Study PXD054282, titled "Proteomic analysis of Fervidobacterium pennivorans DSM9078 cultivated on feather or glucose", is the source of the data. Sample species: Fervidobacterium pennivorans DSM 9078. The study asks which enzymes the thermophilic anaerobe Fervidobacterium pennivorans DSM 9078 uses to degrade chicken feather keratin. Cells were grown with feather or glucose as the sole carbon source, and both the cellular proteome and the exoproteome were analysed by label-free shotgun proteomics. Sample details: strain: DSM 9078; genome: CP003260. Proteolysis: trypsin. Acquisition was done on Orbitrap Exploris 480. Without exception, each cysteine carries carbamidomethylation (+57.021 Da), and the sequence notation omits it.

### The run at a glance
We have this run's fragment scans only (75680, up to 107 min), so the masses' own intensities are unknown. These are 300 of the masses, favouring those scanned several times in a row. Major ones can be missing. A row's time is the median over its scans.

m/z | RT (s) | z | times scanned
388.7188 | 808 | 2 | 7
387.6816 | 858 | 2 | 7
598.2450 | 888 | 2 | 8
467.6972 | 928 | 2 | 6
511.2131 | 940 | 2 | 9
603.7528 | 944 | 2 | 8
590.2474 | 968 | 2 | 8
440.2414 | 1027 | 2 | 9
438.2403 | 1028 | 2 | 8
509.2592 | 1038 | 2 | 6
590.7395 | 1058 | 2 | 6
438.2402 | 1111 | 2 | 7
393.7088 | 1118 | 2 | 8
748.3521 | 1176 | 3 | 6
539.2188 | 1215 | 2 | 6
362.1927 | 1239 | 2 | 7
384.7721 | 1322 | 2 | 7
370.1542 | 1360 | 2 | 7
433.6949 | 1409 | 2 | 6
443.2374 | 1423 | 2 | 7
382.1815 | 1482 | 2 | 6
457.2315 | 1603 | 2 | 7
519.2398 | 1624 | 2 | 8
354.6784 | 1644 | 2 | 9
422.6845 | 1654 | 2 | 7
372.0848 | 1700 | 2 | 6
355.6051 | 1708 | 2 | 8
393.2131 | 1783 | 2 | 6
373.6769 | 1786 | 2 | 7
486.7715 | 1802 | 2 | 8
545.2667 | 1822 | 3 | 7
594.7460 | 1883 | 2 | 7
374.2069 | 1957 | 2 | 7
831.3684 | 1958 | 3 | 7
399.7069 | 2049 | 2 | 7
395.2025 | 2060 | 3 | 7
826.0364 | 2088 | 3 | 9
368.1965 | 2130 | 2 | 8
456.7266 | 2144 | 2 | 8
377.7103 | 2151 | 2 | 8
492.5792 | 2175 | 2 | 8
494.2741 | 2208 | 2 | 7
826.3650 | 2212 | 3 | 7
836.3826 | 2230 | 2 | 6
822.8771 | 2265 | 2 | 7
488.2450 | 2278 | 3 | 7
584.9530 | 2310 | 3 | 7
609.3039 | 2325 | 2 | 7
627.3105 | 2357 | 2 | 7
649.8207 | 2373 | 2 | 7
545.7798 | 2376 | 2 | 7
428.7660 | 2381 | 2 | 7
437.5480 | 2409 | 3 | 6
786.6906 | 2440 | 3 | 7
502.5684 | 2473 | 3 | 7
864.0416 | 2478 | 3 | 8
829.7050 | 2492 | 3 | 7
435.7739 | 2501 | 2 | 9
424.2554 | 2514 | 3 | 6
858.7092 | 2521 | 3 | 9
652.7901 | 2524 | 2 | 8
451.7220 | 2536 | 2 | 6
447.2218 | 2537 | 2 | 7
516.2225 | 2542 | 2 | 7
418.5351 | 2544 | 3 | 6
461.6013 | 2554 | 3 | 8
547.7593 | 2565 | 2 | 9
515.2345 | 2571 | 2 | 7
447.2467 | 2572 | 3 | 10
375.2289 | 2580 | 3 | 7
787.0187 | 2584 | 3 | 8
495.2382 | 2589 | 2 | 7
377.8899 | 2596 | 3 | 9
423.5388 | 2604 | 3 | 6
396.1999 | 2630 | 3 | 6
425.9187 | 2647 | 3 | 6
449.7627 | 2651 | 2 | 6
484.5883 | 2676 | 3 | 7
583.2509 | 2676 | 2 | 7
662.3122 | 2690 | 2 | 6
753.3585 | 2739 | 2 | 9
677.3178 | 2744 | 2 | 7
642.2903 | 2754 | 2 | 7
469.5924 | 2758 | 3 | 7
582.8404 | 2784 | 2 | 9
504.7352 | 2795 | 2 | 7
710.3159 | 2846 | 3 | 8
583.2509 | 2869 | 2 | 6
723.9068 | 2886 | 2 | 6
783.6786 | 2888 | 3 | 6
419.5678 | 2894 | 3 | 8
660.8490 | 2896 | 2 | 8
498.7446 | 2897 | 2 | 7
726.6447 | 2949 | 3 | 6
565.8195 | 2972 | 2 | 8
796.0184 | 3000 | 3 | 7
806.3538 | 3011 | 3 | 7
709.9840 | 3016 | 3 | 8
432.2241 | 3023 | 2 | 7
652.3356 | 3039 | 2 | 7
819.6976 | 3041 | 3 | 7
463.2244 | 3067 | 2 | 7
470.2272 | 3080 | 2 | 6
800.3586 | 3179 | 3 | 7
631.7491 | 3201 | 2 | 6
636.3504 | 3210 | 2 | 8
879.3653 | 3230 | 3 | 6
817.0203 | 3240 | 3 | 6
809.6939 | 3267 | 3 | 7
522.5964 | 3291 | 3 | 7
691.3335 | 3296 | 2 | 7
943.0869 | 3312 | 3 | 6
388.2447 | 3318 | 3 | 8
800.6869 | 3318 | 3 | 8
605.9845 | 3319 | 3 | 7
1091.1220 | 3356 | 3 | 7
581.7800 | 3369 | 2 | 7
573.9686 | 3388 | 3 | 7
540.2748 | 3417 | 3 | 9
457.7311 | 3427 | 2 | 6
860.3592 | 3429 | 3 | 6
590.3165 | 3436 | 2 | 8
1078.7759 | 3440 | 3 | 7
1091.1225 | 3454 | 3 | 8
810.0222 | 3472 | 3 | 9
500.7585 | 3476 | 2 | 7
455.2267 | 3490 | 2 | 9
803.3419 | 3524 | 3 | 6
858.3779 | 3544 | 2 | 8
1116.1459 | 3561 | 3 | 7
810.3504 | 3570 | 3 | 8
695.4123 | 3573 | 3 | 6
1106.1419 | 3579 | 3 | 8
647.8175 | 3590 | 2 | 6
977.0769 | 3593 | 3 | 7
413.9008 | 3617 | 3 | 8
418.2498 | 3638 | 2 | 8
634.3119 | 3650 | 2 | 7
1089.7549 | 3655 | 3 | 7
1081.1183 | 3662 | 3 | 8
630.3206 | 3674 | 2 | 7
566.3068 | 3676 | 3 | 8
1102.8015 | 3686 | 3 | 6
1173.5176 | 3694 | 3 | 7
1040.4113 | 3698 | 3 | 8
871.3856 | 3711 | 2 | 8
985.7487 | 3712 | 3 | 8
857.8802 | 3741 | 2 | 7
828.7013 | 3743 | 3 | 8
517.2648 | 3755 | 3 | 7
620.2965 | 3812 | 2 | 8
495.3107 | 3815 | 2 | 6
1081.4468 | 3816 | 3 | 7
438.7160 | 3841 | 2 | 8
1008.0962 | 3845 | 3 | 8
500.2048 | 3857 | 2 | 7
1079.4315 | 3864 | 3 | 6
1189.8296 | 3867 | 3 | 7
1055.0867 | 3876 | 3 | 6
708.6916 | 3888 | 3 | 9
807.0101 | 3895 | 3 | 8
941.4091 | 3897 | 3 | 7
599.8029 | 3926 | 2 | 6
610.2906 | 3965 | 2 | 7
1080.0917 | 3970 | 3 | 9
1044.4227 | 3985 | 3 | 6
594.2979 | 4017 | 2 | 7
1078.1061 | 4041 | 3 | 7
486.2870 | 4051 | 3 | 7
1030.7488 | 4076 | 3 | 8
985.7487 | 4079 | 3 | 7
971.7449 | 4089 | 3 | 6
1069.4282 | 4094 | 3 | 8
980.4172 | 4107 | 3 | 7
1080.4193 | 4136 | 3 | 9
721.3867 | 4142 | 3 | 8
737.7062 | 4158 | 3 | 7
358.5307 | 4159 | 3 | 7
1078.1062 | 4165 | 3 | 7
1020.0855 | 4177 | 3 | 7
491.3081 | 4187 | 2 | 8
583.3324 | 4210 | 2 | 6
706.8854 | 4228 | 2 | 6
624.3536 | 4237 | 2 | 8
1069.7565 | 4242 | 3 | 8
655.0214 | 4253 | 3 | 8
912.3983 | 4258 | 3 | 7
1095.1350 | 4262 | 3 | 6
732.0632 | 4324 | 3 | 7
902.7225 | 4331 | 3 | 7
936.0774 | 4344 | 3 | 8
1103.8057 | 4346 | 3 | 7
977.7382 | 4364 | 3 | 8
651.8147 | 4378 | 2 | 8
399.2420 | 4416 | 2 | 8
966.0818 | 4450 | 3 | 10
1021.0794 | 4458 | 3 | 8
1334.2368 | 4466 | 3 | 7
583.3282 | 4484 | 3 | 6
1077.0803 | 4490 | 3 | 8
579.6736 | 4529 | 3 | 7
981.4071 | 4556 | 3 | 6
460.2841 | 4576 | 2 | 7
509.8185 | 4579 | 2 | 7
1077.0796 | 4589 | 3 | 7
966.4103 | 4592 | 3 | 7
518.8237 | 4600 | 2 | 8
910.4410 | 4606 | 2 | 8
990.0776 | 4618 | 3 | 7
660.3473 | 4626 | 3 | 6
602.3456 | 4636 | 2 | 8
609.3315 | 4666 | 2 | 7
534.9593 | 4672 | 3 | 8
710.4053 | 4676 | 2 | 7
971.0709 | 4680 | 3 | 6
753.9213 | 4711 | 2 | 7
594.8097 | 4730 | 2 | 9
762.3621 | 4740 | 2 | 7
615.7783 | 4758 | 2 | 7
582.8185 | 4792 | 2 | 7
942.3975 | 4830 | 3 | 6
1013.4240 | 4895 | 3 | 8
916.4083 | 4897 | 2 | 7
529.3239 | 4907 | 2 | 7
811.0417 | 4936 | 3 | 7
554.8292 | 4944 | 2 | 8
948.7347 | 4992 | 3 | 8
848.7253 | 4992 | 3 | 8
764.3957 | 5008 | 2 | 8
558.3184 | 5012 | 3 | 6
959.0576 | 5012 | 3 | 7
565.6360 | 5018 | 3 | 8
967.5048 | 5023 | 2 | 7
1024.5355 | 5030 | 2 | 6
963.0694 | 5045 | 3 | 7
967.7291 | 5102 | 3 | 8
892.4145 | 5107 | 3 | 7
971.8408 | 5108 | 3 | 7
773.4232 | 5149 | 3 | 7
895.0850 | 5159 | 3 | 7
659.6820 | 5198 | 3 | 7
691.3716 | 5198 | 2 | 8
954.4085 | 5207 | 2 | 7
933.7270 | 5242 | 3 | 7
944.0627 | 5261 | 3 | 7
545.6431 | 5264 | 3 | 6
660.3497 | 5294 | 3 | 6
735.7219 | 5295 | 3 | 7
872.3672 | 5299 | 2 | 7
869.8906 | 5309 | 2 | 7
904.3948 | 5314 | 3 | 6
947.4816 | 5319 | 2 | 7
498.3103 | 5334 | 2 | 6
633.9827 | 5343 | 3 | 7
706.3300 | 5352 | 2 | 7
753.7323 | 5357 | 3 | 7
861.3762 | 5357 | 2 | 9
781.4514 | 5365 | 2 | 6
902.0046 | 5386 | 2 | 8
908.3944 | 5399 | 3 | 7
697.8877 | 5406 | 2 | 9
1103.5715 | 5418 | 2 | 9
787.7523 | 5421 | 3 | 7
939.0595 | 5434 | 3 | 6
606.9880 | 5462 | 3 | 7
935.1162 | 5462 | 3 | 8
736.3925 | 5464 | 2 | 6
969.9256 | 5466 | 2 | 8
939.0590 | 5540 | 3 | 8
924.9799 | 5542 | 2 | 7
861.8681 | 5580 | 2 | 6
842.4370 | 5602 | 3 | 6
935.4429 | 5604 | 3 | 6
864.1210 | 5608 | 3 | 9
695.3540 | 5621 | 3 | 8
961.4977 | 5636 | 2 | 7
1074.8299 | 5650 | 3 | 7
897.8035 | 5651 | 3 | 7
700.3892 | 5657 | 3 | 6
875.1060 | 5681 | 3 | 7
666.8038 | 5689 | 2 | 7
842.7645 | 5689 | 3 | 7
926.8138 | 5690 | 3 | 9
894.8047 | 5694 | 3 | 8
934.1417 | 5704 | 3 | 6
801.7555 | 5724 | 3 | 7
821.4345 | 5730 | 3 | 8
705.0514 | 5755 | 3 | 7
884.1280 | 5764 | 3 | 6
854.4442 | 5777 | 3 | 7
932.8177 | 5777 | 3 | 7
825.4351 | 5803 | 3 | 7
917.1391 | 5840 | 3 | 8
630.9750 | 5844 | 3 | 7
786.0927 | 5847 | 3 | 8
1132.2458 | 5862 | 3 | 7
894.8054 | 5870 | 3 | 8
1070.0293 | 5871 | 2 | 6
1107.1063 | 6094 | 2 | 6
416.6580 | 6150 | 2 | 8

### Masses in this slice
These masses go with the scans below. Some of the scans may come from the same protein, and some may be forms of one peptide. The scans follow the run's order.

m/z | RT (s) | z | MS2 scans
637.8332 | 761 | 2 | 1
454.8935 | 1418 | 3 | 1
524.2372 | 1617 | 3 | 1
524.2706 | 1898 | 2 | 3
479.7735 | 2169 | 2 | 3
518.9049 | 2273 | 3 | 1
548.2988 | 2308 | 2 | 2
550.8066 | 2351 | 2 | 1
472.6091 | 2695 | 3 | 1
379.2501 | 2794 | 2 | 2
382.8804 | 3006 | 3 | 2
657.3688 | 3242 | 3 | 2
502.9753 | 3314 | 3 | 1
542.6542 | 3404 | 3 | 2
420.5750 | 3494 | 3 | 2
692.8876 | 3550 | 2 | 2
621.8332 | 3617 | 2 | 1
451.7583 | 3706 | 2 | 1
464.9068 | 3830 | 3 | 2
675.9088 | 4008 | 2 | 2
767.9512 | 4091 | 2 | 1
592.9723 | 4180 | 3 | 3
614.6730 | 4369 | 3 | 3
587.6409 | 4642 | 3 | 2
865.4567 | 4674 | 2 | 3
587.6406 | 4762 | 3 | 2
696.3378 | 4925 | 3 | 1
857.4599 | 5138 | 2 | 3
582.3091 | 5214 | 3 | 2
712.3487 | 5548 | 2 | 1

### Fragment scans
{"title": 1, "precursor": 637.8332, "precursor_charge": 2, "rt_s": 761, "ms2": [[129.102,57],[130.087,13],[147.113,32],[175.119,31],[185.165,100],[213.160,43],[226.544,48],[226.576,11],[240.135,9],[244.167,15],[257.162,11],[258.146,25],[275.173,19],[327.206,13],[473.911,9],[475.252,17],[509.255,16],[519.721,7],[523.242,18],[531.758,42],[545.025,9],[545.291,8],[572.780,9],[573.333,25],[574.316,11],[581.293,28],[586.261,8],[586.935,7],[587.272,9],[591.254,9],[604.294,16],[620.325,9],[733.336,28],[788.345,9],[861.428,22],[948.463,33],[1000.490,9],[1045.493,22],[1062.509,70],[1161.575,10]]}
ID: IVNSKEEAEQK
Assignment confidence: secure, 99%
Source protein: Oligopeptide/dipeptide ABC transporter, ATP-binding protein (Ferpe_1836, H9UEE4)
Ion assignments:
ion	m/z
y(1)-H2O	129.102
y(1)-NH3	130.087
y(1)	147.113
a(2)	185.165
b(2)	213.160
y(2)-H2O	257.162
y(2)-NH3	258.146
y(2)	275.173
b(3)	327.206
y(4)	475.252
y(9)-NH3^2+	523.242
y(9)^2+	531.758
y(10)-NH3^2+	572.780
y(10)^2+	581.293
y(5)-NH3	587.272
y(5)	604.294
y(6)	733.336
y(7)	861.428
y(8)	948.463
b(9)	1000.490
y(9)-NH3	1045.493
y(9)	1062.509
y(10)	1161.575

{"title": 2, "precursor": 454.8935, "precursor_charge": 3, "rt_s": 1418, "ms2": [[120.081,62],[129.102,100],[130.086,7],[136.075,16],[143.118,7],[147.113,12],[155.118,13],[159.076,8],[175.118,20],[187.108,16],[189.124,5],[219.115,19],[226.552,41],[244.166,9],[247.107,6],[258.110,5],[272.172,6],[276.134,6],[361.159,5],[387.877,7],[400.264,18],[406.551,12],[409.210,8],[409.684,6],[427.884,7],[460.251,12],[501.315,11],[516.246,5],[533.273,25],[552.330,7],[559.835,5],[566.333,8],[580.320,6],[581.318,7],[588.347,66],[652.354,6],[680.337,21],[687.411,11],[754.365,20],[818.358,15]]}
ID: M(ox)VGLKPFHM(ox)DR
Assignment confidence: probable, 90%
Source protein: Oligopeptide/dipeptide ABC transporter, ATP-binding protein (Ferpe_1836, H9UEE4)
Ion assignments:
ion	m/z
imm(F)	120.081
y(1)	175.118
a(2)	219.115
b(2)	247.107
a(3)	276.134
y(5)^2+	361.159
y(6)^2+	409.684
y(6)-CH4SO	754.365
y(6)	818.358

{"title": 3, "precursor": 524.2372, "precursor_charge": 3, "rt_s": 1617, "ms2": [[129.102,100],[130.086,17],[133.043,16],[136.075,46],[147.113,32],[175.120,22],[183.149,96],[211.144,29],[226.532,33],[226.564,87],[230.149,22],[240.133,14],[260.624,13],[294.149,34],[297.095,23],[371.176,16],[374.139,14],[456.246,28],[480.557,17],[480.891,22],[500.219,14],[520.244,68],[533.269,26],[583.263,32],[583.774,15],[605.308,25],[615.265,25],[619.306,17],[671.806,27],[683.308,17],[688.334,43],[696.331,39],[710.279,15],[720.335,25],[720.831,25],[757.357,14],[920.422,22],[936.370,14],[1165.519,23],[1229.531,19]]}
ID: MPICEKEYPEM(ox)K
Assignment confidence: secure, 99%
Source protein: Oligopeptide/dipeptide ABC transporter, ATP-binding protein (Ferpe_1836, H9UEE4)
Ion assignments:
ion	m/z
y(1)-H2O	129.102
y(1)-NH3	130.086
imm(C(cam))	133.043
imm(Y)	136.075
y(1)	147.113
y(2)-CH4SO	230.149
y(4)^2+	260.624
y(2)	294.149
b(6)-H2O^2+	371.176
int. PEM(ox)	374.139
y(4)-CH4SO	456.246
y(11)^3+	480.557
y(11)^3+ M+1	480.891
int. PICE	500.219
y(4)	520.244
y(9)-CH4SO^2+	583.263
y(9)^2+	615.265
y(5)-CH4SO	619.306
y(10)^2+	671.806
y(5)	683.308
y(11)-CH4SO^2+	688.334
y(11)^2+	720.335
y(11)^2+ M+1	720.831
int. PICEKE	757.357
y(9)-CH4SO	1165.519
y(9)	1229.531

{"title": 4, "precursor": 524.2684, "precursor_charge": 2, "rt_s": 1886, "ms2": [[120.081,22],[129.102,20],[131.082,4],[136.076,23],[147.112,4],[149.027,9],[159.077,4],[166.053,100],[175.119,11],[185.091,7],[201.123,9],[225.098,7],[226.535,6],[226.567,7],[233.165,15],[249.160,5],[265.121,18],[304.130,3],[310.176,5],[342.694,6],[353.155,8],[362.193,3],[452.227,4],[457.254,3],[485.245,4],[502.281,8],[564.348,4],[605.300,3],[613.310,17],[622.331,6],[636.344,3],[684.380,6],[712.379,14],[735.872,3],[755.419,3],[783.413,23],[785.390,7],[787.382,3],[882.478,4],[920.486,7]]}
ID: FISHQVAVM(ox)
Assignment confidence: secure, 99%
Source protein: Oligopeptide/dipeptide ABC transporter, ATP-binding protein (Ferpe_1836, H9UEE4)
Ion assignments:
ion	m/z
imm(F)	120.081
y(1)	166.053
y(2)-CH4SO	201.123
int. SH	225.098
a(2)	233.165
y(2)	265.121
int. SHQ	353.155
int. SHQV	452.227
a(4)	457.254
b(4)	485.245
b(5)	613.310
y(6)-CH4SO	636.344
a(6)	684.380
b(6)	712.379
a(7)	755.419
b(7)	783.413
y(7)	787.382
b(8)	882.478

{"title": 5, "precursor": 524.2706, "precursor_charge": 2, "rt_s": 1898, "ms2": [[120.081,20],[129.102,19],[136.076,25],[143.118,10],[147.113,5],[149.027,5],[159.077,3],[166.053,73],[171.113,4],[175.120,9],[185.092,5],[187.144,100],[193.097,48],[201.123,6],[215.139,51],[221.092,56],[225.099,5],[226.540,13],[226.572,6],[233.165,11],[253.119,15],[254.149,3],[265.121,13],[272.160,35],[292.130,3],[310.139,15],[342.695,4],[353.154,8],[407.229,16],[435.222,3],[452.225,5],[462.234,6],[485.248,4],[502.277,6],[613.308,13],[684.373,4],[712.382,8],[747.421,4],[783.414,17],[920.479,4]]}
Same precursor as scan 4 and at about the same time. Recurring here: scan 4's b(4), b(5), b(6), b(7), y(1) and y(2).
ID: FISHQVAVM(ox)
Assignment confidence: secure, 98%
Source protein: Oligopeptide/dipeptide ABC transporter, ATP-binding protein (Ferpe_1836, H9UEE4)
Ion assignments:
ion	m/z
imm(F)	120.081
y(1)	166.053
y(2)-CH4SO	201.123
a(2)	233.165
y(2)	265.121
y(3)-CH4SO	272.160
int. SHQ	353.154
y(4)	435.222
int. SHQV	452.225
b(4)	485.248
b(5)	613.308
b(6)	712.382
b(7)	783.414

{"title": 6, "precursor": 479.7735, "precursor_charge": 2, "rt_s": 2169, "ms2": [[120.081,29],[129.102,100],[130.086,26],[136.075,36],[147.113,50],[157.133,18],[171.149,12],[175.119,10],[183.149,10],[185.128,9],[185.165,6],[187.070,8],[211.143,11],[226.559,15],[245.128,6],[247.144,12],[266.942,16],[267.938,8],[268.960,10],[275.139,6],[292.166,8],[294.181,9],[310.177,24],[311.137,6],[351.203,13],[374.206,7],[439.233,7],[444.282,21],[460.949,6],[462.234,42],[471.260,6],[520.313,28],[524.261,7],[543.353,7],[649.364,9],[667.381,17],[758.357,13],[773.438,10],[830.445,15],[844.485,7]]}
ID: KYFPIYK
Assignment confidence: secure, 99%
Source protein: Oligopeptide/dipeptide ABC transporter, ATP-binding protein (Ferpe_1836, H9UEE4)
Ion assignments:
ion	m/z
imm(F)	120.081
y(1)-H2O	129.102
y(1)-NH3	130.086
imm(Y)	136.075
y(1)	147.113
b(2)-NH3	275.139
b(2)	292.166
y(2)	310.177
int. PIY	374.206
b(3)	439.233
precursor-NH3^2+	471.260
y(4)	520.313
b(5)	649.364
y(5)	667.381
y(6)	830.445

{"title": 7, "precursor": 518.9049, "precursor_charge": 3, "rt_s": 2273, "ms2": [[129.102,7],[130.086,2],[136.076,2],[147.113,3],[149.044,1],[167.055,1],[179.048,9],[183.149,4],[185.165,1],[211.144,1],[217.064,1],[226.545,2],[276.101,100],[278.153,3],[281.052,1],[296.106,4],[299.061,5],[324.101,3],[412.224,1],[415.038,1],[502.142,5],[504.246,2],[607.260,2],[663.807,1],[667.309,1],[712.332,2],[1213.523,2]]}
Against scan 3, this peptide measures about 16.00 Da lighter. Shared peaks include scan 3's y(1). Shifted by that mass, divided by the ion's charge: scan 3's y(2) to 278.153, y(4) to 504.246, y(5) to 667.309, y(9) to 1213.523, y(9)^2+ to 607.260.
ID: MPICEKEYPEMK
Assignment confidence: probable, 90%
Source protein: Oligopeptide/dipeptide ABC transporter, ATP-binding protein (Ferpe_1836, H9UEE4)
Ion assignments:
ion	m/z
y(1)-H2O	129.102
y(1)-NH3	130.086
imm(Y)	136.076
y(1)	147.113
y(2)	278.153
y(4)	504.246
y(9)^2+	607.260
y(10)^2+	663.807
y(5)	667.309
y(11)^2+	712.332
y(9)	1213.523

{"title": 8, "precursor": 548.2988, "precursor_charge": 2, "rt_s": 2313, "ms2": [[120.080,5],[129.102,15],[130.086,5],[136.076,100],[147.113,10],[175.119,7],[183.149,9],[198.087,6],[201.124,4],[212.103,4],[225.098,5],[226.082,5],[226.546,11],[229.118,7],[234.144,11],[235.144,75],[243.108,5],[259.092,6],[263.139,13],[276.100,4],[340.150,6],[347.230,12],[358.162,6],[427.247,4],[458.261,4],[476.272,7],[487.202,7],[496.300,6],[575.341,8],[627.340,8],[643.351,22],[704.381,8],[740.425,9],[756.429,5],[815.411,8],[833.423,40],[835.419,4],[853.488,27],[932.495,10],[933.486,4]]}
ID: QNPIGSLNPR
Assignment confidence: probable, 85%
Source protein: Oligopeptide/dipeptide ABC transporter, ATP-binding protein (Ferpe_1836, H9UEE4)
Ion assignments:
ion	m/z
y(1)	175.119
b(2)-H2O	225.098
b(2)-NH3	226.082
b(2)	243.108
y(8)^2+	427.247
y(6)	643.351
y(7)	756.429
y(8)	853.488

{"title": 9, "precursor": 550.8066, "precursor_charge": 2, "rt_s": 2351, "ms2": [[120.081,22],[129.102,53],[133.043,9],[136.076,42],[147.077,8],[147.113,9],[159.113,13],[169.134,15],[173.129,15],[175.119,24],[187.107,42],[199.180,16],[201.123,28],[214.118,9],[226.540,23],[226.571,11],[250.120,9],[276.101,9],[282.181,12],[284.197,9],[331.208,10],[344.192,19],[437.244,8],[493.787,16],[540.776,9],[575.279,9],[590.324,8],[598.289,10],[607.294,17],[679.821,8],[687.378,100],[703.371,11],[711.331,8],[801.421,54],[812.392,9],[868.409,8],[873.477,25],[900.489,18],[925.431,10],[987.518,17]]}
ID: LSVNPSNTLR
Assignment confidence: secure, 99%
Source protein: Transposase (Ferpe_1844, H9UEF2)
Ion assignments:
ion	m/z
a(2)	173.129
y(1)	175.119
b(2)	201.123
b(3)-H2O	282.181
y(6)^2+	344.192
y(5)	590.324
y(6)	687.378
y(7)	801.421
y(8)	900.489
y(9)	987.518

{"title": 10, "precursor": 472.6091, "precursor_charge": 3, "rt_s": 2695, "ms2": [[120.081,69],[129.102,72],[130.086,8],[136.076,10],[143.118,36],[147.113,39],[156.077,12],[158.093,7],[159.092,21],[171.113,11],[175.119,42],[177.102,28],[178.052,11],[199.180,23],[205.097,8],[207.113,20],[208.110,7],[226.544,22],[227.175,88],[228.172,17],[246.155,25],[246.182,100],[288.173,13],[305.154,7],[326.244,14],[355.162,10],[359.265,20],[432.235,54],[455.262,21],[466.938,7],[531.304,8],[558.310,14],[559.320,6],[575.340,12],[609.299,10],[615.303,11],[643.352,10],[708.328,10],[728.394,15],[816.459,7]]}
ID: LSREELLPFRR
Assignment confidence: probable, 90%
Source protein: Oligopeptide/dipeptide ABC transporter, ATP-binding protein (Ferpe_1836, H9UEE4)
Ion assignments:
ion	m/z
imm(F)	120.081
y(1)-NH3	158.093
y(1)	175.119
y(4)^2+	288.173
precursor-NH3^3+	466.938
y(4)-NH3	558.310
y(4)	575.340
b(5)	615.303
y(10)-NH3^2+	643.352
b(6)	728.394

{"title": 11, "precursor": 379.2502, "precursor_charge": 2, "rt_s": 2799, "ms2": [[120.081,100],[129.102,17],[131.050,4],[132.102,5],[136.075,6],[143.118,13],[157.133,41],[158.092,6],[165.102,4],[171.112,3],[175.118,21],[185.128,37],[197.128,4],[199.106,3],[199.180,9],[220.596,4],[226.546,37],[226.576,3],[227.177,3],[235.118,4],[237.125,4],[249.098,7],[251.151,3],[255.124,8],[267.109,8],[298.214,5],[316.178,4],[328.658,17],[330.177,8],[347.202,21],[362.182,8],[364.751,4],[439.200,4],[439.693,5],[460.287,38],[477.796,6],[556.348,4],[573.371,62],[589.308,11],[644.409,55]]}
ID: ALILTAR
Assignment confidence: probable, 90%
Source protein: Transposase (Ferpe_1844, H9UEF2)
Ion assignments:
ion	m/z
a(2)	157.133
y(1)-NH3	158.092
y(1)	175.118
b(2)	185.128
int. LI-CO	199.180
int. LI	227.177
b(3)	298.214
y(3)-NH3	330.177
y(3)	347.202
y(4)	460.287
y(5)-NH3	556.348
y(5)	573.371

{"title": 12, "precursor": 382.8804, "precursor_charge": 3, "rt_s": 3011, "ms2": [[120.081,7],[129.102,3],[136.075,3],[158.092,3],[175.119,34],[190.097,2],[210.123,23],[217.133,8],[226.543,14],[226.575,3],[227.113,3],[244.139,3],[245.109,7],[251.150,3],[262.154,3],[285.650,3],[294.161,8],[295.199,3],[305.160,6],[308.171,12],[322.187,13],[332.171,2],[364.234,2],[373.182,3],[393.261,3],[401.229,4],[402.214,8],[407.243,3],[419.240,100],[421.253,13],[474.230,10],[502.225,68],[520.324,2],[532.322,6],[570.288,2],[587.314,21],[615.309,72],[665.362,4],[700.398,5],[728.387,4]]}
ID: SREELLPFR
Assignment confidence: secure, 99%
Source protein: Oligopeptide/dipeptide ABC transporter, ATP-binding protein (Ferpe_1836, H9UEE4)
Ion assignments:
ion	m/z
imm(F)	120.081
y(1)-NH3	158.092
y(1)	175.119
y(3)^2+	210.123
b(2)-NH3	227.113
b(2)	244.139
y(2)-NH3	305.160
y(2)	322.187
b(3)	373.182
y(3)-H2O	401.229
y(3)-NH3	402.214
y(3)	419.240
a(4)	474.230
b(4)	502.225
y(4)	532.322
a(5)	587.314
b(5)	615.309
a(6)	700.398
b(6)	728.387

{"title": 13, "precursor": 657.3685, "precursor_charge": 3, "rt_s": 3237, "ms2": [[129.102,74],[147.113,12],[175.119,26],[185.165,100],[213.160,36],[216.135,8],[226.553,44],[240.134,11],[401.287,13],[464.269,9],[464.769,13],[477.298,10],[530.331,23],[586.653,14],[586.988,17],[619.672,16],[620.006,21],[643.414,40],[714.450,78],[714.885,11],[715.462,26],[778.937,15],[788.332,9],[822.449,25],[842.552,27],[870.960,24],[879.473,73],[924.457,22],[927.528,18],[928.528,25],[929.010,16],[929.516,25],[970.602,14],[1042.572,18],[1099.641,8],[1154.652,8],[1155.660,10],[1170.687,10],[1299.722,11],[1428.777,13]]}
Compared with scan 1, this peptide measures about 695.43 Da heavier. Shared peaks include that scan's b(2). Moved by the same mass: scan 1's y(1) to 842.552 (y(7) here), y(2) to 970.602 (y(8) here), y(4) to 1170.687 (y(10) here), y(5) to 1299.722 (y(11) here), y(6) to 1428.777 (y(12) here).
ID: IVNSKEEAEQKAIELLR
Assignment confidence: secure, 99%
Source protein: Oligopeptide/dipeptide ABC transporter, ATP-binding protein (Ferpe_1836, H9UEE4)
Ion assignments:
ion	m/z
y(1)	175.119
a(2)	185.165
b(2)	213.160
int. SK	216.135
y(3)	401.287
y(8)-NH3^2+	477.298
y(4)	530.331
y(15)^3+	586.653
y(15)^3+ M+1	586.988
y(16)^3+	619.672
y(16)^3+ M+1	620.006
y(5)	643.414
y(6)	714.450
y(12)^2+	714.885
y(13)^2+	778.937
y(14)^2+	822.449
y(7)	842.552
y(15)-NH3^2+	870.960
y(15)^2+	879.473
y(16)^2+	929.010
y(16)^2+ M+1	929.516
y(8)	970.602
y(9)	1099.641
y(10)	1170.687
y(11)	1299.722
y(12)	1428.777

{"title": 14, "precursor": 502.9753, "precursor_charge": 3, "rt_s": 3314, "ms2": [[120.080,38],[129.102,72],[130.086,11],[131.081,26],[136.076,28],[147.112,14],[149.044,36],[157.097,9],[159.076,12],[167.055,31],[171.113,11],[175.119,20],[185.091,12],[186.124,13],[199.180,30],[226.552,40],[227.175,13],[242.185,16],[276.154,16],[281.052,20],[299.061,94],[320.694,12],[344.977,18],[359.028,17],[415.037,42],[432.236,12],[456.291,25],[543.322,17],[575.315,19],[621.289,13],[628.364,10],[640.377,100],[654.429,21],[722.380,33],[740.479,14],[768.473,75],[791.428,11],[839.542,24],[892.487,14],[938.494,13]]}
ID: RIILTGNVPSPIAR
Assignment confidence: probable, 90%
Source protein: Oligopeptide/dipeptide ABC transporter, ATP-binding protein (Ferpe_1836, H9UEE4)
Ion assignments:
ion	m/z
y(1)	175.119
y(6)^2+	320.694
y(4)	456.291
y(5)	543.322
y(6)	640.377
b(6)	654.429
a(7)	740.479
b(7)	768.473

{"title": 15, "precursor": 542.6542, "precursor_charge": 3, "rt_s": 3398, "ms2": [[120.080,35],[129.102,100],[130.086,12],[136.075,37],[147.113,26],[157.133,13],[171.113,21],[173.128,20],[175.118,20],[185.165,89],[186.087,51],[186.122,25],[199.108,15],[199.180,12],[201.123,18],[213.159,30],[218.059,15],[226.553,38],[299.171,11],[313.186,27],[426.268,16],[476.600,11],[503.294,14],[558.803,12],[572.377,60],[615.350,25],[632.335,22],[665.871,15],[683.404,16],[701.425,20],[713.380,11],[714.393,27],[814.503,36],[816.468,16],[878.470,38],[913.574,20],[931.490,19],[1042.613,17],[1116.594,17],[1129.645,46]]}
ID: VLANVSEVIEPSKIK
Assignment confidence: secure, 99%
Source protein: Flavoprotein (Ferpe_0432, H9UAM9)
Ion assignments:
ion	m/z
y(1)-H2O	129.102
y(1)-NH3	130.086
y(1)	147.113
a(2)	185.165
b(2)	213.159
int. LAN	299.171
int. PSK	313.186
int. PSKI	426.268
y(5)	572.377
y(6)-H2O	683.404
y(6)	701.425
b(7)	713.380
y(7)	814.503
y(8)	913.574
y(9)	1042.613
y(10)	1129.645

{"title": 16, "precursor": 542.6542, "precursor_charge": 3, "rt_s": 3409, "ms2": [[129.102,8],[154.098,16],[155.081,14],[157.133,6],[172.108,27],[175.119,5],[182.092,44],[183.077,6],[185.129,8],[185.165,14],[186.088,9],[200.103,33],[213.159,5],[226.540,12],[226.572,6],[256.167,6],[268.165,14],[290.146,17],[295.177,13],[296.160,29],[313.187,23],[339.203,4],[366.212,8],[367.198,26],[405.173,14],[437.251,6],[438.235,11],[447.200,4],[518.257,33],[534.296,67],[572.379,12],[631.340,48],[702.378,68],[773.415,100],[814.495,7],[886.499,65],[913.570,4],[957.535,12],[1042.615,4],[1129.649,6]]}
Same precursor as scan 15 and at about the same time. Recurring here: that scan's b(2), y(5), y(7), y(8), y(9) and y(10).
ID: VLANVSEVIEPSKIK
Assignment confidence: probable, 90%
Source protein: Flavoprotein (Ferpe_0432, H9UAM9)
Ion assignments:
ion	m/z
y(1)-H2O	129.102
a(2)	185.165
b(2)	213.159
y(5)	572.379
y(7)	814.495
y(8)	913.570
y(9)	1042.615
y(10)	1129.649

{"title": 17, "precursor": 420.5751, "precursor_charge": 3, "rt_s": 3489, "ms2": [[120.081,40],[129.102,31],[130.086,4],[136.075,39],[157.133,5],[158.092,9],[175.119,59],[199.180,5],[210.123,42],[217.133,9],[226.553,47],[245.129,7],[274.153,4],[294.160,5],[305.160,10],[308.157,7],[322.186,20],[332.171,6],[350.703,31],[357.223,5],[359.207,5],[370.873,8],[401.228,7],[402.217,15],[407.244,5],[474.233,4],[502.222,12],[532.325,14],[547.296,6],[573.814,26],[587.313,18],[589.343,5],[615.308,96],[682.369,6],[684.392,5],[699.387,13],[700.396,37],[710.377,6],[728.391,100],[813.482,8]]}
Compared with scan 12, the neutral mass is about 113.08 Da heavier. The peaks in common include scan 12's y(1), y(2), y(3)^2+ and y(4). Moved by the same mass: scan 12's b(2) to 357.223 (b(3) here), b(4) to 615.308 (b(5) here), b(5) to 728.391 (b(6) here).
ID: LSREELLPFR
Assignment confidence: secure, 99%
Source protein: Oligopeptide/dipeptide ABC transporter, ATP-binding protein (Ferpe_1836, H9UEE4)
Ion assignments:
ion	m/z
imm(F)	120.081
y(1)-NH3	158.092
y(1)	175.119
y(3)^2+	210.123
int. PF-CO	217.133
int. PF	245.129
y(2)-NH3	305.160
b(5)^2+	308.157
y(2)	322.186
b(3)	357.223
y(3)-H2O	401.228
int. SREE	502.222
y(4)	532.325
y(9)^2+	573.814
a(5)	587.313
b(5)	615.308
a(6)	700.396
b(6)-H2O	710.377
b(6)	728.391

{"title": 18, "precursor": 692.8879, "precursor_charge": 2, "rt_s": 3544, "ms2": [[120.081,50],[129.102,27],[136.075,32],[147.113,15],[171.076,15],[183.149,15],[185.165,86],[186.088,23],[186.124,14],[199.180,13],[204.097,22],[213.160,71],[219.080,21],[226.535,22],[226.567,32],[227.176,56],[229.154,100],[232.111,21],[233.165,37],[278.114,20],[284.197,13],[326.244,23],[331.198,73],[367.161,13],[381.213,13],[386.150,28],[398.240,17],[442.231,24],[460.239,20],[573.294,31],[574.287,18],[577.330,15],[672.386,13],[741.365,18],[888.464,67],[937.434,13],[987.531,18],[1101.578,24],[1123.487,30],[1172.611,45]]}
Against scan 15, this peptide measures about 241.18 Da lighter. The peaks in common include scan 15's b(2) and y(1). Shifted by that mass: that scan's y(5) to 331.198 (y(3) here), y(6) to 460.239 (y(4) here), y(8) to 672.386 (y(6) here), y(10) to 888.464 (y(8) here).
ID: VLANVSEVIEPSK
Assignment confidence: secure, 99%
Source protein: Flavoprotein (Ferpe_0432, H9UAM9)
Ion assignments:
ion	m/z
y(1)-H2O	129.102
y(1)	147.113
a(2)	185.165
int. AN	186.088
b(2)	213.160
b(3)	284.197
y(3)	331.198
b(4)-NH3	381.213
b(4)	398.240
y(4)-H2O	442.231
y(4)	460.239
y(6)	672.386
y(8)	888.464
y(9)	987.531
y(10)	1101.578
y(11)	1172.611

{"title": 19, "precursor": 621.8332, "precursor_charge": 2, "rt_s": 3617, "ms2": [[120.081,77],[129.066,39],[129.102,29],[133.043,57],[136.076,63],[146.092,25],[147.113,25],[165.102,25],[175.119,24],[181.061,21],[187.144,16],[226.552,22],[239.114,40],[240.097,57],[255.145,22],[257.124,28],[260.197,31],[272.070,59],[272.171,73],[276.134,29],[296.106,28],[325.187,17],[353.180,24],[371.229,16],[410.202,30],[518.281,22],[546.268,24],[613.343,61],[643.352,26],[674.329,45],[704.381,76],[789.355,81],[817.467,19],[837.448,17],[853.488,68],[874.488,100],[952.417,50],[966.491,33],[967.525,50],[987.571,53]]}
Relative to scan 8, this peptide measures about 147.07 Da heavier. Shared peaks include that scan's y(1), y(6) and y(8).
ID: FQNPIGSLNPR
Assignment confidence: secure, 99%
Source protein: Oligopeptide/dipeptide ABC transporter, ATP-binding protein (Ferpe_1836, H9UEE4)
Ion assignments:
ion	m/z
imm(F)	120.081
y(1)	175.119
y(2)-NH3	255.145
y(2)	272.171
b(2)	276.134
int. NPI	325.187
int. IGSL	371.229
y(6)	643.352
y(8)	853.488
y(9)	967.525

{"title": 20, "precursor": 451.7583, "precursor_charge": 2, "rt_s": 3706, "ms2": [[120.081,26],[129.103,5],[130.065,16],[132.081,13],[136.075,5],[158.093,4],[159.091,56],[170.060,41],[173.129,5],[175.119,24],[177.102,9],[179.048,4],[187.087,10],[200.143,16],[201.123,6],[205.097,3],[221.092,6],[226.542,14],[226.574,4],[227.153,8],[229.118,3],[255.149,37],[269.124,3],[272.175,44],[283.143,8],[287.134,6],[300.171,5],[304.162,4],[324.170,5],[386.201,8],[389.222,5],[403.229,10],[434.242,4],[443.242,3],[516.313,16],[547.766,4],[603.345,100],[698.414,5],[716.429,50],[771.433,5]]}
ID: WLSIVER
Assignment confidence: secure, 99%
Source protein: Flavoprotein (Ferpe_0432, H9UAM9)
Ion assignments:
ion	m/z
y(1)-NH3	158.093
imm(W)	159.091
int. LS-CO	173.129
y(1)	175.119
int. LS	201.123
int. VE	229.118
a(2)	272.175
y(2)-NH3	287.134
b(2)	300.171
y(2)	304.162
y(3)-NH3	386.201
y(3)	403.229
precursor-NH3^2+	443.242
y(4)	516.313
y(5)	603.345
y(6)-H2O	698.414
y(6)	716.429

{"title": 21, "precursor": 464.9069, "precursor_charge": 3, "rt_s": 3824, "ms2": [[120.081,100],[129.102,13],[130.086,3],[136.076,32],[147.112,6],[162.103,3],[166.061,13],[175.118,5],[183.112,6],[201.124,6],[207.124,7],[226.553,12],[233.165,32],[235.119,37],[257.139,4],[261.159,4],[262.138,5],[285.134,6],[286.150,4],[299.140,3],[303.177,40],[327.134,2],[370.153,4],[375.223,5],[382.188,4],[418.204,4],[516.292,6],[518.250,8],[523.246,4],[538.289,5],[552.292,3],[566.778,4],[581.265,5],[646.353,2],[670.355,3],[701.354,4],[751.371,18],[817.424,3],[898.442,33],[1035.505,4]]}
ID: FLPHFGIYDQR
Assignment confidence: secure, 99%
Source protein: Flavoprotein (Ferpe_0432, H9UAM9)
Ion assignments:
ion	m/z
imm(F)	120.081
imm(Y)	136.076
y(1)	175.118
int. PH-CO	207.124
a(2)	233.165
int. PH	235.119
int. HF-CO	257.139
b(2)	261.159
int. HF	285.134
y(2)-NH3	286.150
y(2)	303.177
int. PHF	382.188
y(3)	418.204
y(8)^2+	518.250
int. PHFGI	552.292
y(9)^2+	566.778
y(4)	581.265
y(6)	751.371
y(7)	898.442
y(8)	1035.505

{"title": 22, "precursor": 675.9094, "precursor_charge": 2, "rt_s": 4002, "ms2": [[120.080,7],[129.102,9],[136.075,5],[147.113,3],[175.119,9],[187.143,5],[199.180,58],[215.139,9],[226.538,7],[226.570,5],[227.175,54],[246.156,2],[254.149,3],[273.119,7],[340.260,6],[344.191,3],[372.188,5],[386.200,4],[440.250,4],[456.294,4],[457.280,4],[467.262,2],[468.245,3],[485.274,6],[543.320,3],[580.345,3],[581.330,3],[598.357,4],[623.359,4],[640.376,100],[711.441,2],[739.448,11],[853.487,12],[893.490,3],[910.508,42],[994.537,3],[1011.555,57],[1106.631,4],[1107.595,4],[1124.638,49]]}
Compared with scan 14, this peptide measures about 156.10 Da lighter. Shared peaks include scan 14's y(1), y(4), y(5) and y(6).
ID: IILTGNVPSPIAR
Assignment confidence: secure, 99%
Source protein: Oligopeptide/dipeptide ABC transporter, ATP-binding protein (Ferpe_1836, H9UEE4)
Ion assignments:
ion	m/z
y(1)	175.119
int. LT-CO	187.143
a(2)	199.180
int. LT	215.139
b(2)	227.175
y(2)	246.156
int. TGN	273.119
b(3)	340.260
int. TGNV	372.188
int. LTGN	386.200
y(4)	456.294
y(5)	543.320
y(6)	640.376
b(7)	711.441
y(7)	739.448
y(8)	853.487
y(9)-NH3	893.490
y(9)	910.508
y(10)-NH3	994.537
y(10)	1011.555
y(11)-H2O	1106.631
y(11)	1124.638

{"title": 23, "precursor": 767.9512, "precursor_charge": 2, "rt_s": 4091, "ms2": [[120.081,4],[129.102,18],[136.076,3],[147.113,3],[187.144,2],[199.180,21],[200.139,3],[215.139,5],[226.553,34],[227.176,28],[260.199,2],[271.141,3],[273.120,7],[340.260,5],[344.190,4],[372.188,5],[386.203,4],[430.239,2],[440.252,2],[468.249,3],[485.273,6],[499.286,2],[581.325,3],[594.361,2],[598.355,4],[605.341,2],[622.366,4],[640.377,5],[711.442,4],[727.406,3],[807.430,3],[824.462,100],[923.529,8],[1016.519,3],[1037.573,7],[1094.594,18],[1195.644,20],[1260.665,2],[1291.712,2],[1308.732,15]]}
Against scan 22, this peptide measures about 184.08 Da heavier. Recurring here: that scan's b(2), b(3) and b(7). Moved by the same mass: scan 22's y(2) to 430.239 (y(4) here), y(4) to 640.377 (y(6) here), y(5) to 727.406 (y(7) here), y(6) to 824.462 (y(8) here), y(7) to 923.529 (y(9) here).
ID: IILTGNVPSPIARPS
Assignment confidence: secure, 99%
Source protein: Oligopeptide/dipeptide ABC transporter, ATP-binding protein (Ferpe_1836, H9UEE4)
Ion assignments:
ion	m/z
int. LT-CO	187.144
a(2)	199.180
int. LT	215.139
b(2)	227.176
int. GNV	271.141
int. TGN	273.120
b(3)	340.260
int. TGNV	372.188
int. LTGN	386.203
y(4)	430.239
b(6)-H2O	594.361
y(6)-H2O	622.366
y(6)	640.377
b(7)	711.442
y(7)	727.406
y(8)-NH3	807.430
y(8)	824.462
y(9)	923.529
y(10)	1037.573
y(11)	1094.594
y(12)	1195.644
y(13)-NH3	1291.712
y(13)	1308.732

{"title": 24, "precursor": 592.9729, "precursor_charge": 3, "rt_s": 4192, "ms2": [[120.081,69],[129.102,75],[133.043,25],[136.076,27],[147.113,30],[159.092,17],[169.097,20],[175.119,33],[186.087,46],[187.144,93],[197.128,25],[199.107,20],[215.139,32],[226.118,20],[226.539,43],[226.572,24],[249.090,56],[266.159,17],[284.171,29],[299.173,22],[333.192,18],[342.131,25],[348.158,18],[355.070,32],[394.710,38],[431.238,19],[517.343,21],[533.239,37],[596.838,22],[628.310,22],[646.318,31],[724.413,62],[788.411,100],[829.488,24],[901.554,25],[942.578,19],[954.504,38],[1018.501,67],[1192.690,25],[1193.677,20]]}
ID: M(ox)TVGQILTEPM(ox)LFHK
Assignment confidence: secure, 99%
Source protein: Oligopeptide/dipeptide ABC transporter, ATP-binding protein (Ferpe_1836, H9UEE4)
Ion assignments:
ion	m/z
imm(F)	120.081
y(1)-H2O	129.102
y(1)	147.113
b(2)	249.090
y(2)-H2O	266.159
y(2)	284.171
int. GQI	299.173
b(3)	348.158
y(6)^2+	394.710
y(3)	431.238
b(5)	533.239
b(6)-H2O	628.310
b(6)	646.318
y(6)-CH4SO	724.413
y(6)	788.411
y(8)-CH4SO	954.504
y(8)	1018.501

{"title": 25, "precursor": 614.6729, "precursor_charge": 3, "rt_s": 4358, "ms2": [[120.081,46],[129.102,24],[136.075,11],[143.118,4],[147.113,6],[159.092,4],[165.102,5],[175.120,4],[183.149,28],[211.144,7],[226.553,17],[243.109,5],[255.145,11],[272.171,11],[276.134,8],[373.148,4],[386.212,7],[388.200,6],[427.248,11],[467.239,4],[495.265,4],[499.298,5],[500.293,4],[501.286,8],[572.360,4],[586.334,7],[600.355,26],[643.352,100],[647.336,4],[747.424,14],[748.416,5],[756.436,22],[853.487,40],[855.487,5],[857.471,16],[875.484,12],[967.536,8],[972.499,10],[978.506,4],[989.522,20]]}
Compared with scan 19, this peptide measures about 599.35 Da heavier. Recurring here: scan 19's y(1), y(2), y(6), y(8) and y(9). Shifted by that mass: scan 19's b(2) to 875.484 (b(7) here).
ID: KMQIVFQNPIGSLNPR
Assignment confidence: secure, 99%
Source protein: Oligopeptide/dipeptide ABC transporter, ATP-binding protein (Ferpe_1836, H9UEE4)
Ion assignments:
ion	m/z
imm(F)	120.081
y(1)	175.120
int. PI-CO	183.149
int. PI	211.144
int. QN	243.109
y(2)-NH3	255.145
y(2)	272.171
int. FQ	276.134
y(3)	386.212
b(3)	388.200
y(8)^2+	427.248
b(8)^2+	495.265
y(4)	499.298
b(4)	501.286
a(5)	572.360
y(5)	586.334
b(5)	600.355
y(6)	643.352
b(6)	747.424
y(7)	756.436
y(8)	853.487
y(15)^2+	857.471
b(7)	875.484
y(9)	967.536
b(8)-NH3	972.499
b(8)	989.522

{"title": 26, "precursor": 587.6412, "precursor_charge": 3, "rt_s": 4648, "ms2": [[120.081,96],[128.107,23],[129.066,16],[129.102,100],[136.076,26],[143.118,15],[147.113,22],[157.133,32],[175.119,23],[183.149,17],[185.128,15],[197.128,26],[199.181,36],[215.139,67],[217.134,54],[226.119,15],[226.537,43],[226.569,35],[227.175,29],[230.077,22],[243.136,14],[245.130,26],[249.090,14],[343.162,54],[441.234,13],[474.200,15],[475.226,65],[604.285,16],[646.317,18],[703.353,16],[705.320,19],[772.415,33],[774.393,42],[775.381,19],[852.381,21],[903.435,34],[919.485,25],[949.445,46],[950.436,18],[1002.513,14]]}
Compared with scan 24, the neutral mass is about 16.00 Da lighter. Shared peaks include scan 24's b(2), b(6) and y(1). Moved by the same mass: scan 24's y(6) to 772.415, y(8) to 1002.513.
ID: M(ox)TVGQILTEPMLFHK
Assignment confidence: probable, 90%
Source protein: Oligopeptide/dipeptide ABC transporter, ATP-binding protein (Ferpe_1836, H9UEE4)
Ion assignments:
ion	m/z
imm(F)	120.081
y(1)-H2O	129.102
y(1)	147.113
b(2)	249.090
b(6)	646.317
y(6)	772.415
y(8)	1002.513

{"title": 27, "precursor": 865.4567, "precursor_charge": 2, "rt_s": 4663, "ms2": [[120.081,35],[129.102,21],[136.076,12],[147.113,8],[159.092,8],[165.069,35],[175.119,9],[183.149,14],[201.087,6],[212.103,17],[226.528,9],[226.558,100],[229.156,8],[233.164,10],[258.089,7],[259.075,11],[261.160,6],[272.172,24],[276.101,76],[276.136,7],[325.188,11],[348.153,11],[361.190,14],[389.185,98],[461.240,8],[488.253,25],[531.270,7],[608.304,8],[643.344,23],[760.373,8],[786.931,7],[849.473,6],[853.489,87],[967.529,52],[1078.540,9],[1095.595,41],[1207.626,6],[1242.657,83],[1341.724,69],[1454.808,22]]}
Compared with scan 25, this peptide measures about 112.10 Da lighter. Shared peaks include that scan's y(1), y(2), y(8) and y(9). Shifted by that mass: that scan's b(3) to 276.101 (b(2) here), b(4) to 389.185 (b(3) here), b(5) to 488.253 (b(4) here).
ID: M(ox)QIVFQNPIGSLNPR
Assignment confidence: secure, 99%
Source protein: Oligopeptide/dipeptide ABC transporter, ATP-binding protein (Ferpe_1836, H9UEE4)
Ion assignments:
ion	m/z
imm(F)	120.081
y(1)	175.119
b(2)-CH4SO	212.103
b(2)-H2O	258.089
b(2)-NH3	259.075
y(2)	272.172
b(2)	276.101
int. FQ	276.136
b(3)-CH4SO	325.188
a(3)	361.190
b(3)	389.185
b(4)	488.253
y(8)	853.489
y(9)	967.529
y(10)	1095.595
y(11)	1242.657
y(12)	1341.724
y(13)	1454.808

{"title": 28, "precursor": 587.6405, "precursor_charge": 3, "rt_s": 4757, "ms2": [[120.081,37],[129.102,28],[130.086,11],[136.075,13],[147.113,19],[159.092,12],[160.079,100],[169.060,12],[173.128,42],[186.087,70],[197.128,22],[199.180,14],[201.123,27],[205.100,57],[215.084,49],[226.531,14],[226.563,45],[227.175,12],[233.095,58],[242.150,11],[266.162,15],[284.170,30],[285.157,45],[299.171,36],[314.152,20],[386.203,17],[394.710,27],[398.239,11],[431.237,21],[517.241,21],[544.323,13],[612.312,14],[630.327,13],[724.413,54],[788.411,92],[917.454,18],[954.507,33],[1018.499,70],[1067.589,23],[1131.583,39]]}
Relative to scan 24, this peptide measures about 16.00 Da lighter. The peaks in common include that scan's y(1), y(2), y(3), y(6), y(6)^2+ and y(8). Shifted by that mass: scan 24's b(2) to 233.095, b(5) to 517.241, b(6) to 630.327.
ID: MTVGQILTEPM(ox)LFHK
Assignment confidence: secure, 99%
Source protein: Oligopeptide/dipeptide ABC transporter, ATP-binding protein (Ferpe_1836, H9UEE4)
Ion assignments:
ion	m/z
imm(F)	120.081
y(1)-H2O	129.102
y(1)-NH3	130.086
y(1)	147.113
int. TV-CO	173.128
int. GQ	186.087
int. IL-CO	199.180
int. TV	201.123
a(2)	205.100
b(2)-H2O	215.084
int. IL	227.175
b(2)	233.095
int. QI	242.150
y(2)-H2O	266.162
y(2)	284.170
int. VGQ	285.157
int. GQI	299.171
b(3)-H2O	314.152
int. TVGQ	386.203
y(6)^2+	394.710
int. VGQI	398.239
y(3)	431.237
b(5)	517.241
y(4)	544.323
b(6)-H2O	612.312
b(6)	630.327
y(6)-CH4SO	724.413
y(6)	788.411
y(7)	917.454
y(8)-CH4SO	954.507
y(8)	1018.499
y(9)-CH4SO	1067.589
y(9)	1131.583

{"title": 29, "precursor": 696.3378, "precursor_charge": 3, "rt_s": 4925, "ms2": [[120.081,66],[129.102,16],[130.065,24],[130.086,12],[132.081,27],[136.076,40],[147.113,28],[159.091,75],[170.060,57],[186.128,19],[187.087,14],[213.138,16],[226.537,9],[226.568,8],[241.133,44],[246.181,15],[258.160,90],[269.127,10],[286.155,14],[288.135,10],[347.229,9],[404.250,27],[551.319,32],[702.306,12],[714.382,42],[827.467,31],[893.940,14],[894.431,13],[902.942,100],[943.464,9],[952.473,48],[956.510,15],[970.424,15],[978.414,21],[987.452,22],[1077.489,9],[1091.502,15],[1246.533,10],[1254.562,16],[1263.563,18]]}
ID: no confident match

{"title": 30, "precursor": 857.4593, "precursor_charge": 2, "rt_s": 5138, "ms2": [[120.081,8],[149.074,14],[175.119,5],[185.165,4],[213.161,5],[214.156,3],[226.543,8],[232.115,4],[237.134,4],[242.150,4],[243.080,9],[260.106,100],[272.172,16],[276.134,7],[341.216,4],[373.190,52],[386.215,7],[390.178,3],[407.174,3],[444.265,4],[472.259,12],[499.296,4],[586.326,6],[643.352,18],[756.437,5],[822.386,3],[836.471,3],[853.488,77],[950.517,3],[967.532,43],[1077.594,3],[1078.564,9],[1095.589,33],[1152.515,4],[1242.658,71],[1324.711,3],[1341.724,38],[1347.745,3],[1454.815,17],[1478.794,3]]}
Compared with scan 27, the neutral mass is about 15.99 Da lighter. Recurring here: scan 27's y(1), y(2), y(8), y(9), y(10), y(11), y(12) and y(13). Shifted by that mass: that scan's b(2) to 260.106, b(3) to 373.190, b(4) to 472.259.
ID: MQIVFQNPIGSLNPR
Assignment confidence: secure, 99%
Source protein: Oligopeptide/dipeptide ABC transporter, ATP-binding protein (Ferpe_1836, H9UEE4)
Ion assignments:
ion	m/z
imm(F)	120.081
y(1)	175.119
int. IV-CO	185.165
int. IV	213.161
int. QI-CO	214.156
int. QI	242.150
b(2)-NH3	243.080
b(2)	260.106
y(2)	272.172
int. FQ	276.134
int. QIV	341.216
b(3)	373.190
y(3)	386.215
int. FQN	390.178
a(4)	444.265
b(4)	472.259
y(4)	499.296
y(5)	586.326
y(6)	643.352
y(7)	756.437
y(8)	853.488
y(9)	967.532
y(10)-NH3	1078.564
y(10)	1095.589
y(11)	1242.658
y(12)-NH3	1324.711
y(12)	1341.724
y(13)	1454.815

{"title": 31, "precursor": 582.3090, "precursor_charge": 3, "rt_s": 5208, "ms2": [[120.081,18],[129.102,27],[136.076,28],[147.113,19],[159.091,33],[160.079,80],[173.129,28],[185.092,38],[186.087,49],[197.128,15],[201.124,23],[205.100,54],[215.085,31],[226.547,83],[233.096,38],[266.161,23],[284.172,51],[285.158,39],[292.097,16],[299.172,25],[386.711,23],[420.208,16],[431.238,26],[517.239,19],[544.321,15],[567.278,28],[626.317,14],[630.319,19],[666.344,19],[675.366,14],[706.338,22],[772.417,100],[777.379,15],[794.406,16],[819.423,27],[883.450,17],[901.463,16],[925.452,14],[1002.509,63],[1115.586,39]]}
Relative to scan 28, this peptide measures about 15.99 Da lighter. The peaks in common include that scan's b(2), b(5), b(6), y(1), y(2), y(3) and y(4). Moved by the same mass, divided by the ion's charge: scan 28's y(6) to 772.417, y(6)^2+ to 386.711, y(7) to 901.463, y(8) to 1002.509, y(9) to 1115.586.
ID: MTVGQILTEPMLFHK
Assignment confidence: secure, 99%
Source protein: Oligopeptide/dipeptide ABC transporter, ATP-binding protein (Ferpe_1836, H9UEE4)
Ion assignments:
ion	m/z
imm(F)	120.081
y(1)-H2O	129.102
y(1)	147.113
int. TV-CO	173.129
int. GQ	186.087
int. TV	201.124
a(2)	205.100
b(2)-H2O	215.085
b(2)	233.096
y(2)-H2O	266.161
y(2)	284.172
int. VGQ	285.158
int. GQI	299.172
y(6)^2+	386.711
y(3)	431.238
b(5)	517.239
y(4)	544.321
b(6)	630.319
y(5)	675.366
y(6)	772.417
y(7)-H2O	883.450
y(7)	901.463
y(8)	1002.509
y(9)	1115.586
Probably mixed in: KEAVDYLMQVFGSEK, charge 3, m/z 581.96; its peaks: y(4) 420.208, y(5) 567.278, y(6) 666.344, b(6) 706.338, y(7) 794.406, b(7) 819.423

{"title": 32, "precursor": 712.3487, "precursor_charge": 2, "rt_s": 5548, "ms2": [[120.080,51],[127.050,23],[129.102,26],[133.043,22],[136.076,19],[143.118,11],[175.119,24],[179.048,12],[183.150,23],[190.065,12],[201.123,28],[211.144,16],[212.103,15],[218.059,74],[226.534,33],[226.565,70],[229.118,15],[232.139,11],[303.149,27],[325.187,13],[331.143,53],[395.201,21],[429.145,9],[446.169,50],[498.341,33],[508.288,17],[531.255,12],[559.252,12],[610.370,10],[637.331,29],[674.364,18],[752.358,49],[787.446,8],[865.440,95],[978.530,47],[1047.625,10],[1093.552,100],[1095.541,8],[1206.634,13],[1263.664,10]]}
ID: CGIDIIDEIYGR
Assignment confidence: secure, 99%
Source protein: Flavoprotein (Ferpe_0432, H9UAM9)
Ion assignments:
ion	m/z
a(1)	133.043
imm(Y)	136.076
y(1)	175.119
a(2)	190.065
int. ID-CO	201.123
b(2)	218.059
int. ID	229.118
y(2)	232.139
a(3)	303.149
b(3)	331.143
y(3)	395.201
b(4)	446.169
y(4)	508.288
a(5)	531.255
b(5)	559.252
y(5)	637.331
y(6)	752.358
y(7)	865.440
y(8)	978.530
y(9)	1093.552
y(10)	1206.634
y(11)	1263.664

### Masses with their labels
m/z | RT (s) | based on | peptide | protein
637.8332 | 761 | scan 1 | IVNSKEEAEQK | Oligopeptide/dipeptide ABC transporter, ATP-binding protein (H9UEE4)
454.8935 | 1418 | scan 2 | M(ox)VGLKPFHM(ox)DR | Oligopeptide/dipeptide ABC transporter, ATP-binding protein (H9UEE4)
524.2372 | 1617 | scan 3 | MPICEKEYPEM(ox)K | Oligopeptide/dipeptide ABC transporter, ATP-binding protein (H9UEE4)
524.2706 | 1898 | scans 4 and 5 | FISHQVAVM(ox) | Oligopeptide/dipeptide ABC transporter, ATP-binding protein (H9UEE4)
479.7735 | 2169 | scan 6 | KYFPIYK | Oligopeptide/dipeptide ABC transporter, ATP-binding protein (H9UEE4)
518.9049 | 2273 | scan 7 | MPICEKEYPEMK | Oligopeptide/dipeptide ABC transporter, ATP-binding protein (H9UEE4)
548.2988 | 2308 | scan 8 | QNPIGSLNPR | Oligopeptide/dipeptide ABC transporter, ATP-binding protein (H9UEE4)
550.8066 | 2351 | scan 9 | LSVNPSNTLR | Transposase (H9UEF2)
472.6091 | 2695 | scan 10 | LSREELLPFRR | Oligopeptide/dipeptide ABC transporter, ATP-binding protein (H9UEE4)
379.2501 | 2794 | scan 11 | ALILTAR | Transposase (H9UEF2)
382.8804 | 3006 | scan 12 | SREELLPFR | Oligopeptide/dipeptide ABC transporter, ATP-binding protein (H9UEE4)
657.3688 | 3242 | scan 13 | IVNSKEEAEQKAIELLR | Oligopeptide/dipeptide ABC transporter, ATP-binding protein (H9UEE4)
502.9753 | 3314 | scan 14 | RIILTGNVPSPIAR | Oligopeptide/dipeptide ABC transporter, ATP-binding protein (H9UEE4)
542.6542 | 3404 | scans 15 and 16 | VLANVSEVIEPSKIK | Flavoprotein (H9UAM9)
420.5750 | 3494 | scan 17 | LSREELLPFR | Oligopeptide/dipeptide ABC transporter, ATP-binding protein (H9UEE4)
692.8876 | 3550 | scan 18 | VLANVSEVIEPSK | Flavoprotein (H9UAM9)
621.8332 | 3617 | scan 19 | FQNPIGSLNPR | Oligopeptide/dipeptide ABC transporter, ATP-binding protein (H9UEE4)
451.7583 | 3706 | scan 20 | WLSIVER | Flavoprotein (H9UAM9)
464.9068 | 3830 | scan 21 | FLPHFGIYDQR | Flavoprotein (H9UAM9)
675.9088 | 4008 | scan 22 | IILTGNVPSPIAR | Oligopeptide/dipeptide ABC transporter, ATP-binding protein (H9UEE4)
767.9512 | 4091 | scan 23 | IILTGNVPSPIARPS | Oligopeptide/dipeptide ABC transporter, ATP-binding protein (H9UEE4)
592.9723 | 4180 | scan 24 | M(ox)TVGQILTEPM(ox)LFHK | Oligopeptide/dipeptide ABC transporter, ATP-binding protein (H9UEE4)
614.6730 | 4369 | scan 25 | KMQIVFQNPIGSLNPR | Oligopeptide/dipeptide ABC transporter, ATP-binding protein (H9UEE4)
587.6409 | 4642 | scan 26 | M(ox)TVGQILTEPMLFHK | Oligopeptide/dipeptide ABC transporter, ATP-binding protein (H9UEE4)
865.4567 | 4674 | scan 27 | M(ox)QIVFQNPIGSLNPR | Oligopeptide/dipeptide ABC transporter, ATP-binding protein (H9UEE4)
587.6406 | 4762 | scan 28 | MTVGQILTEPM(ox)LFHK | Oligopeptide/dipeptide ABC transporter, ATP-binding protein (H9UEE4)
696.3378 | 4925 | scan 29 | unknown | -
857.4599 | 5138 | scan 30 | MQIVFQNPIGSLNPR | Oligopeptide/dipeptide ABC transporter, ATP-binding protein (H9UEE4)
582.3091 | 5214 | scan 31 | MTVGQILTEPMLFHK | Oligopeptide/dipeptide ABC transporter, ATP-binding protein (H9UEE4)
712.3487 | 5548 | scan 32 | CGIDIIDEIYGR | Flavoprotein (H9UAM9)

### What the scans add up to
- Scans 1, 2, 3, 4, 5, 6, 7, 8, 10, 12, 13, 14, 17, 19, 22, 23, 24, 25, 26, 27, 28, 30 and 31: 17 peptides of Oligopeptide/dipeptide ABC transporter, ATP-binding protein (Ferpe_1836, H9UEE4). These scans cover residues 15-21, 86-155, 225-233, 276-291 and 303-314 of its 332 residues.
- Scans 9 and 11: 2 peptides of Transposase (Ferpe_1844, H9UEF2). These scans cover residues 214-223 and 356-362 of its 382 residues.
- Scans 15, 16, 18, 20, 21 and 32: 5 peptides of Flavoprotein (Ferpe_0432, H9UAM9). These scans cover residues 61-75, 111-121, 211-217 and 248-259 of its 259 residues.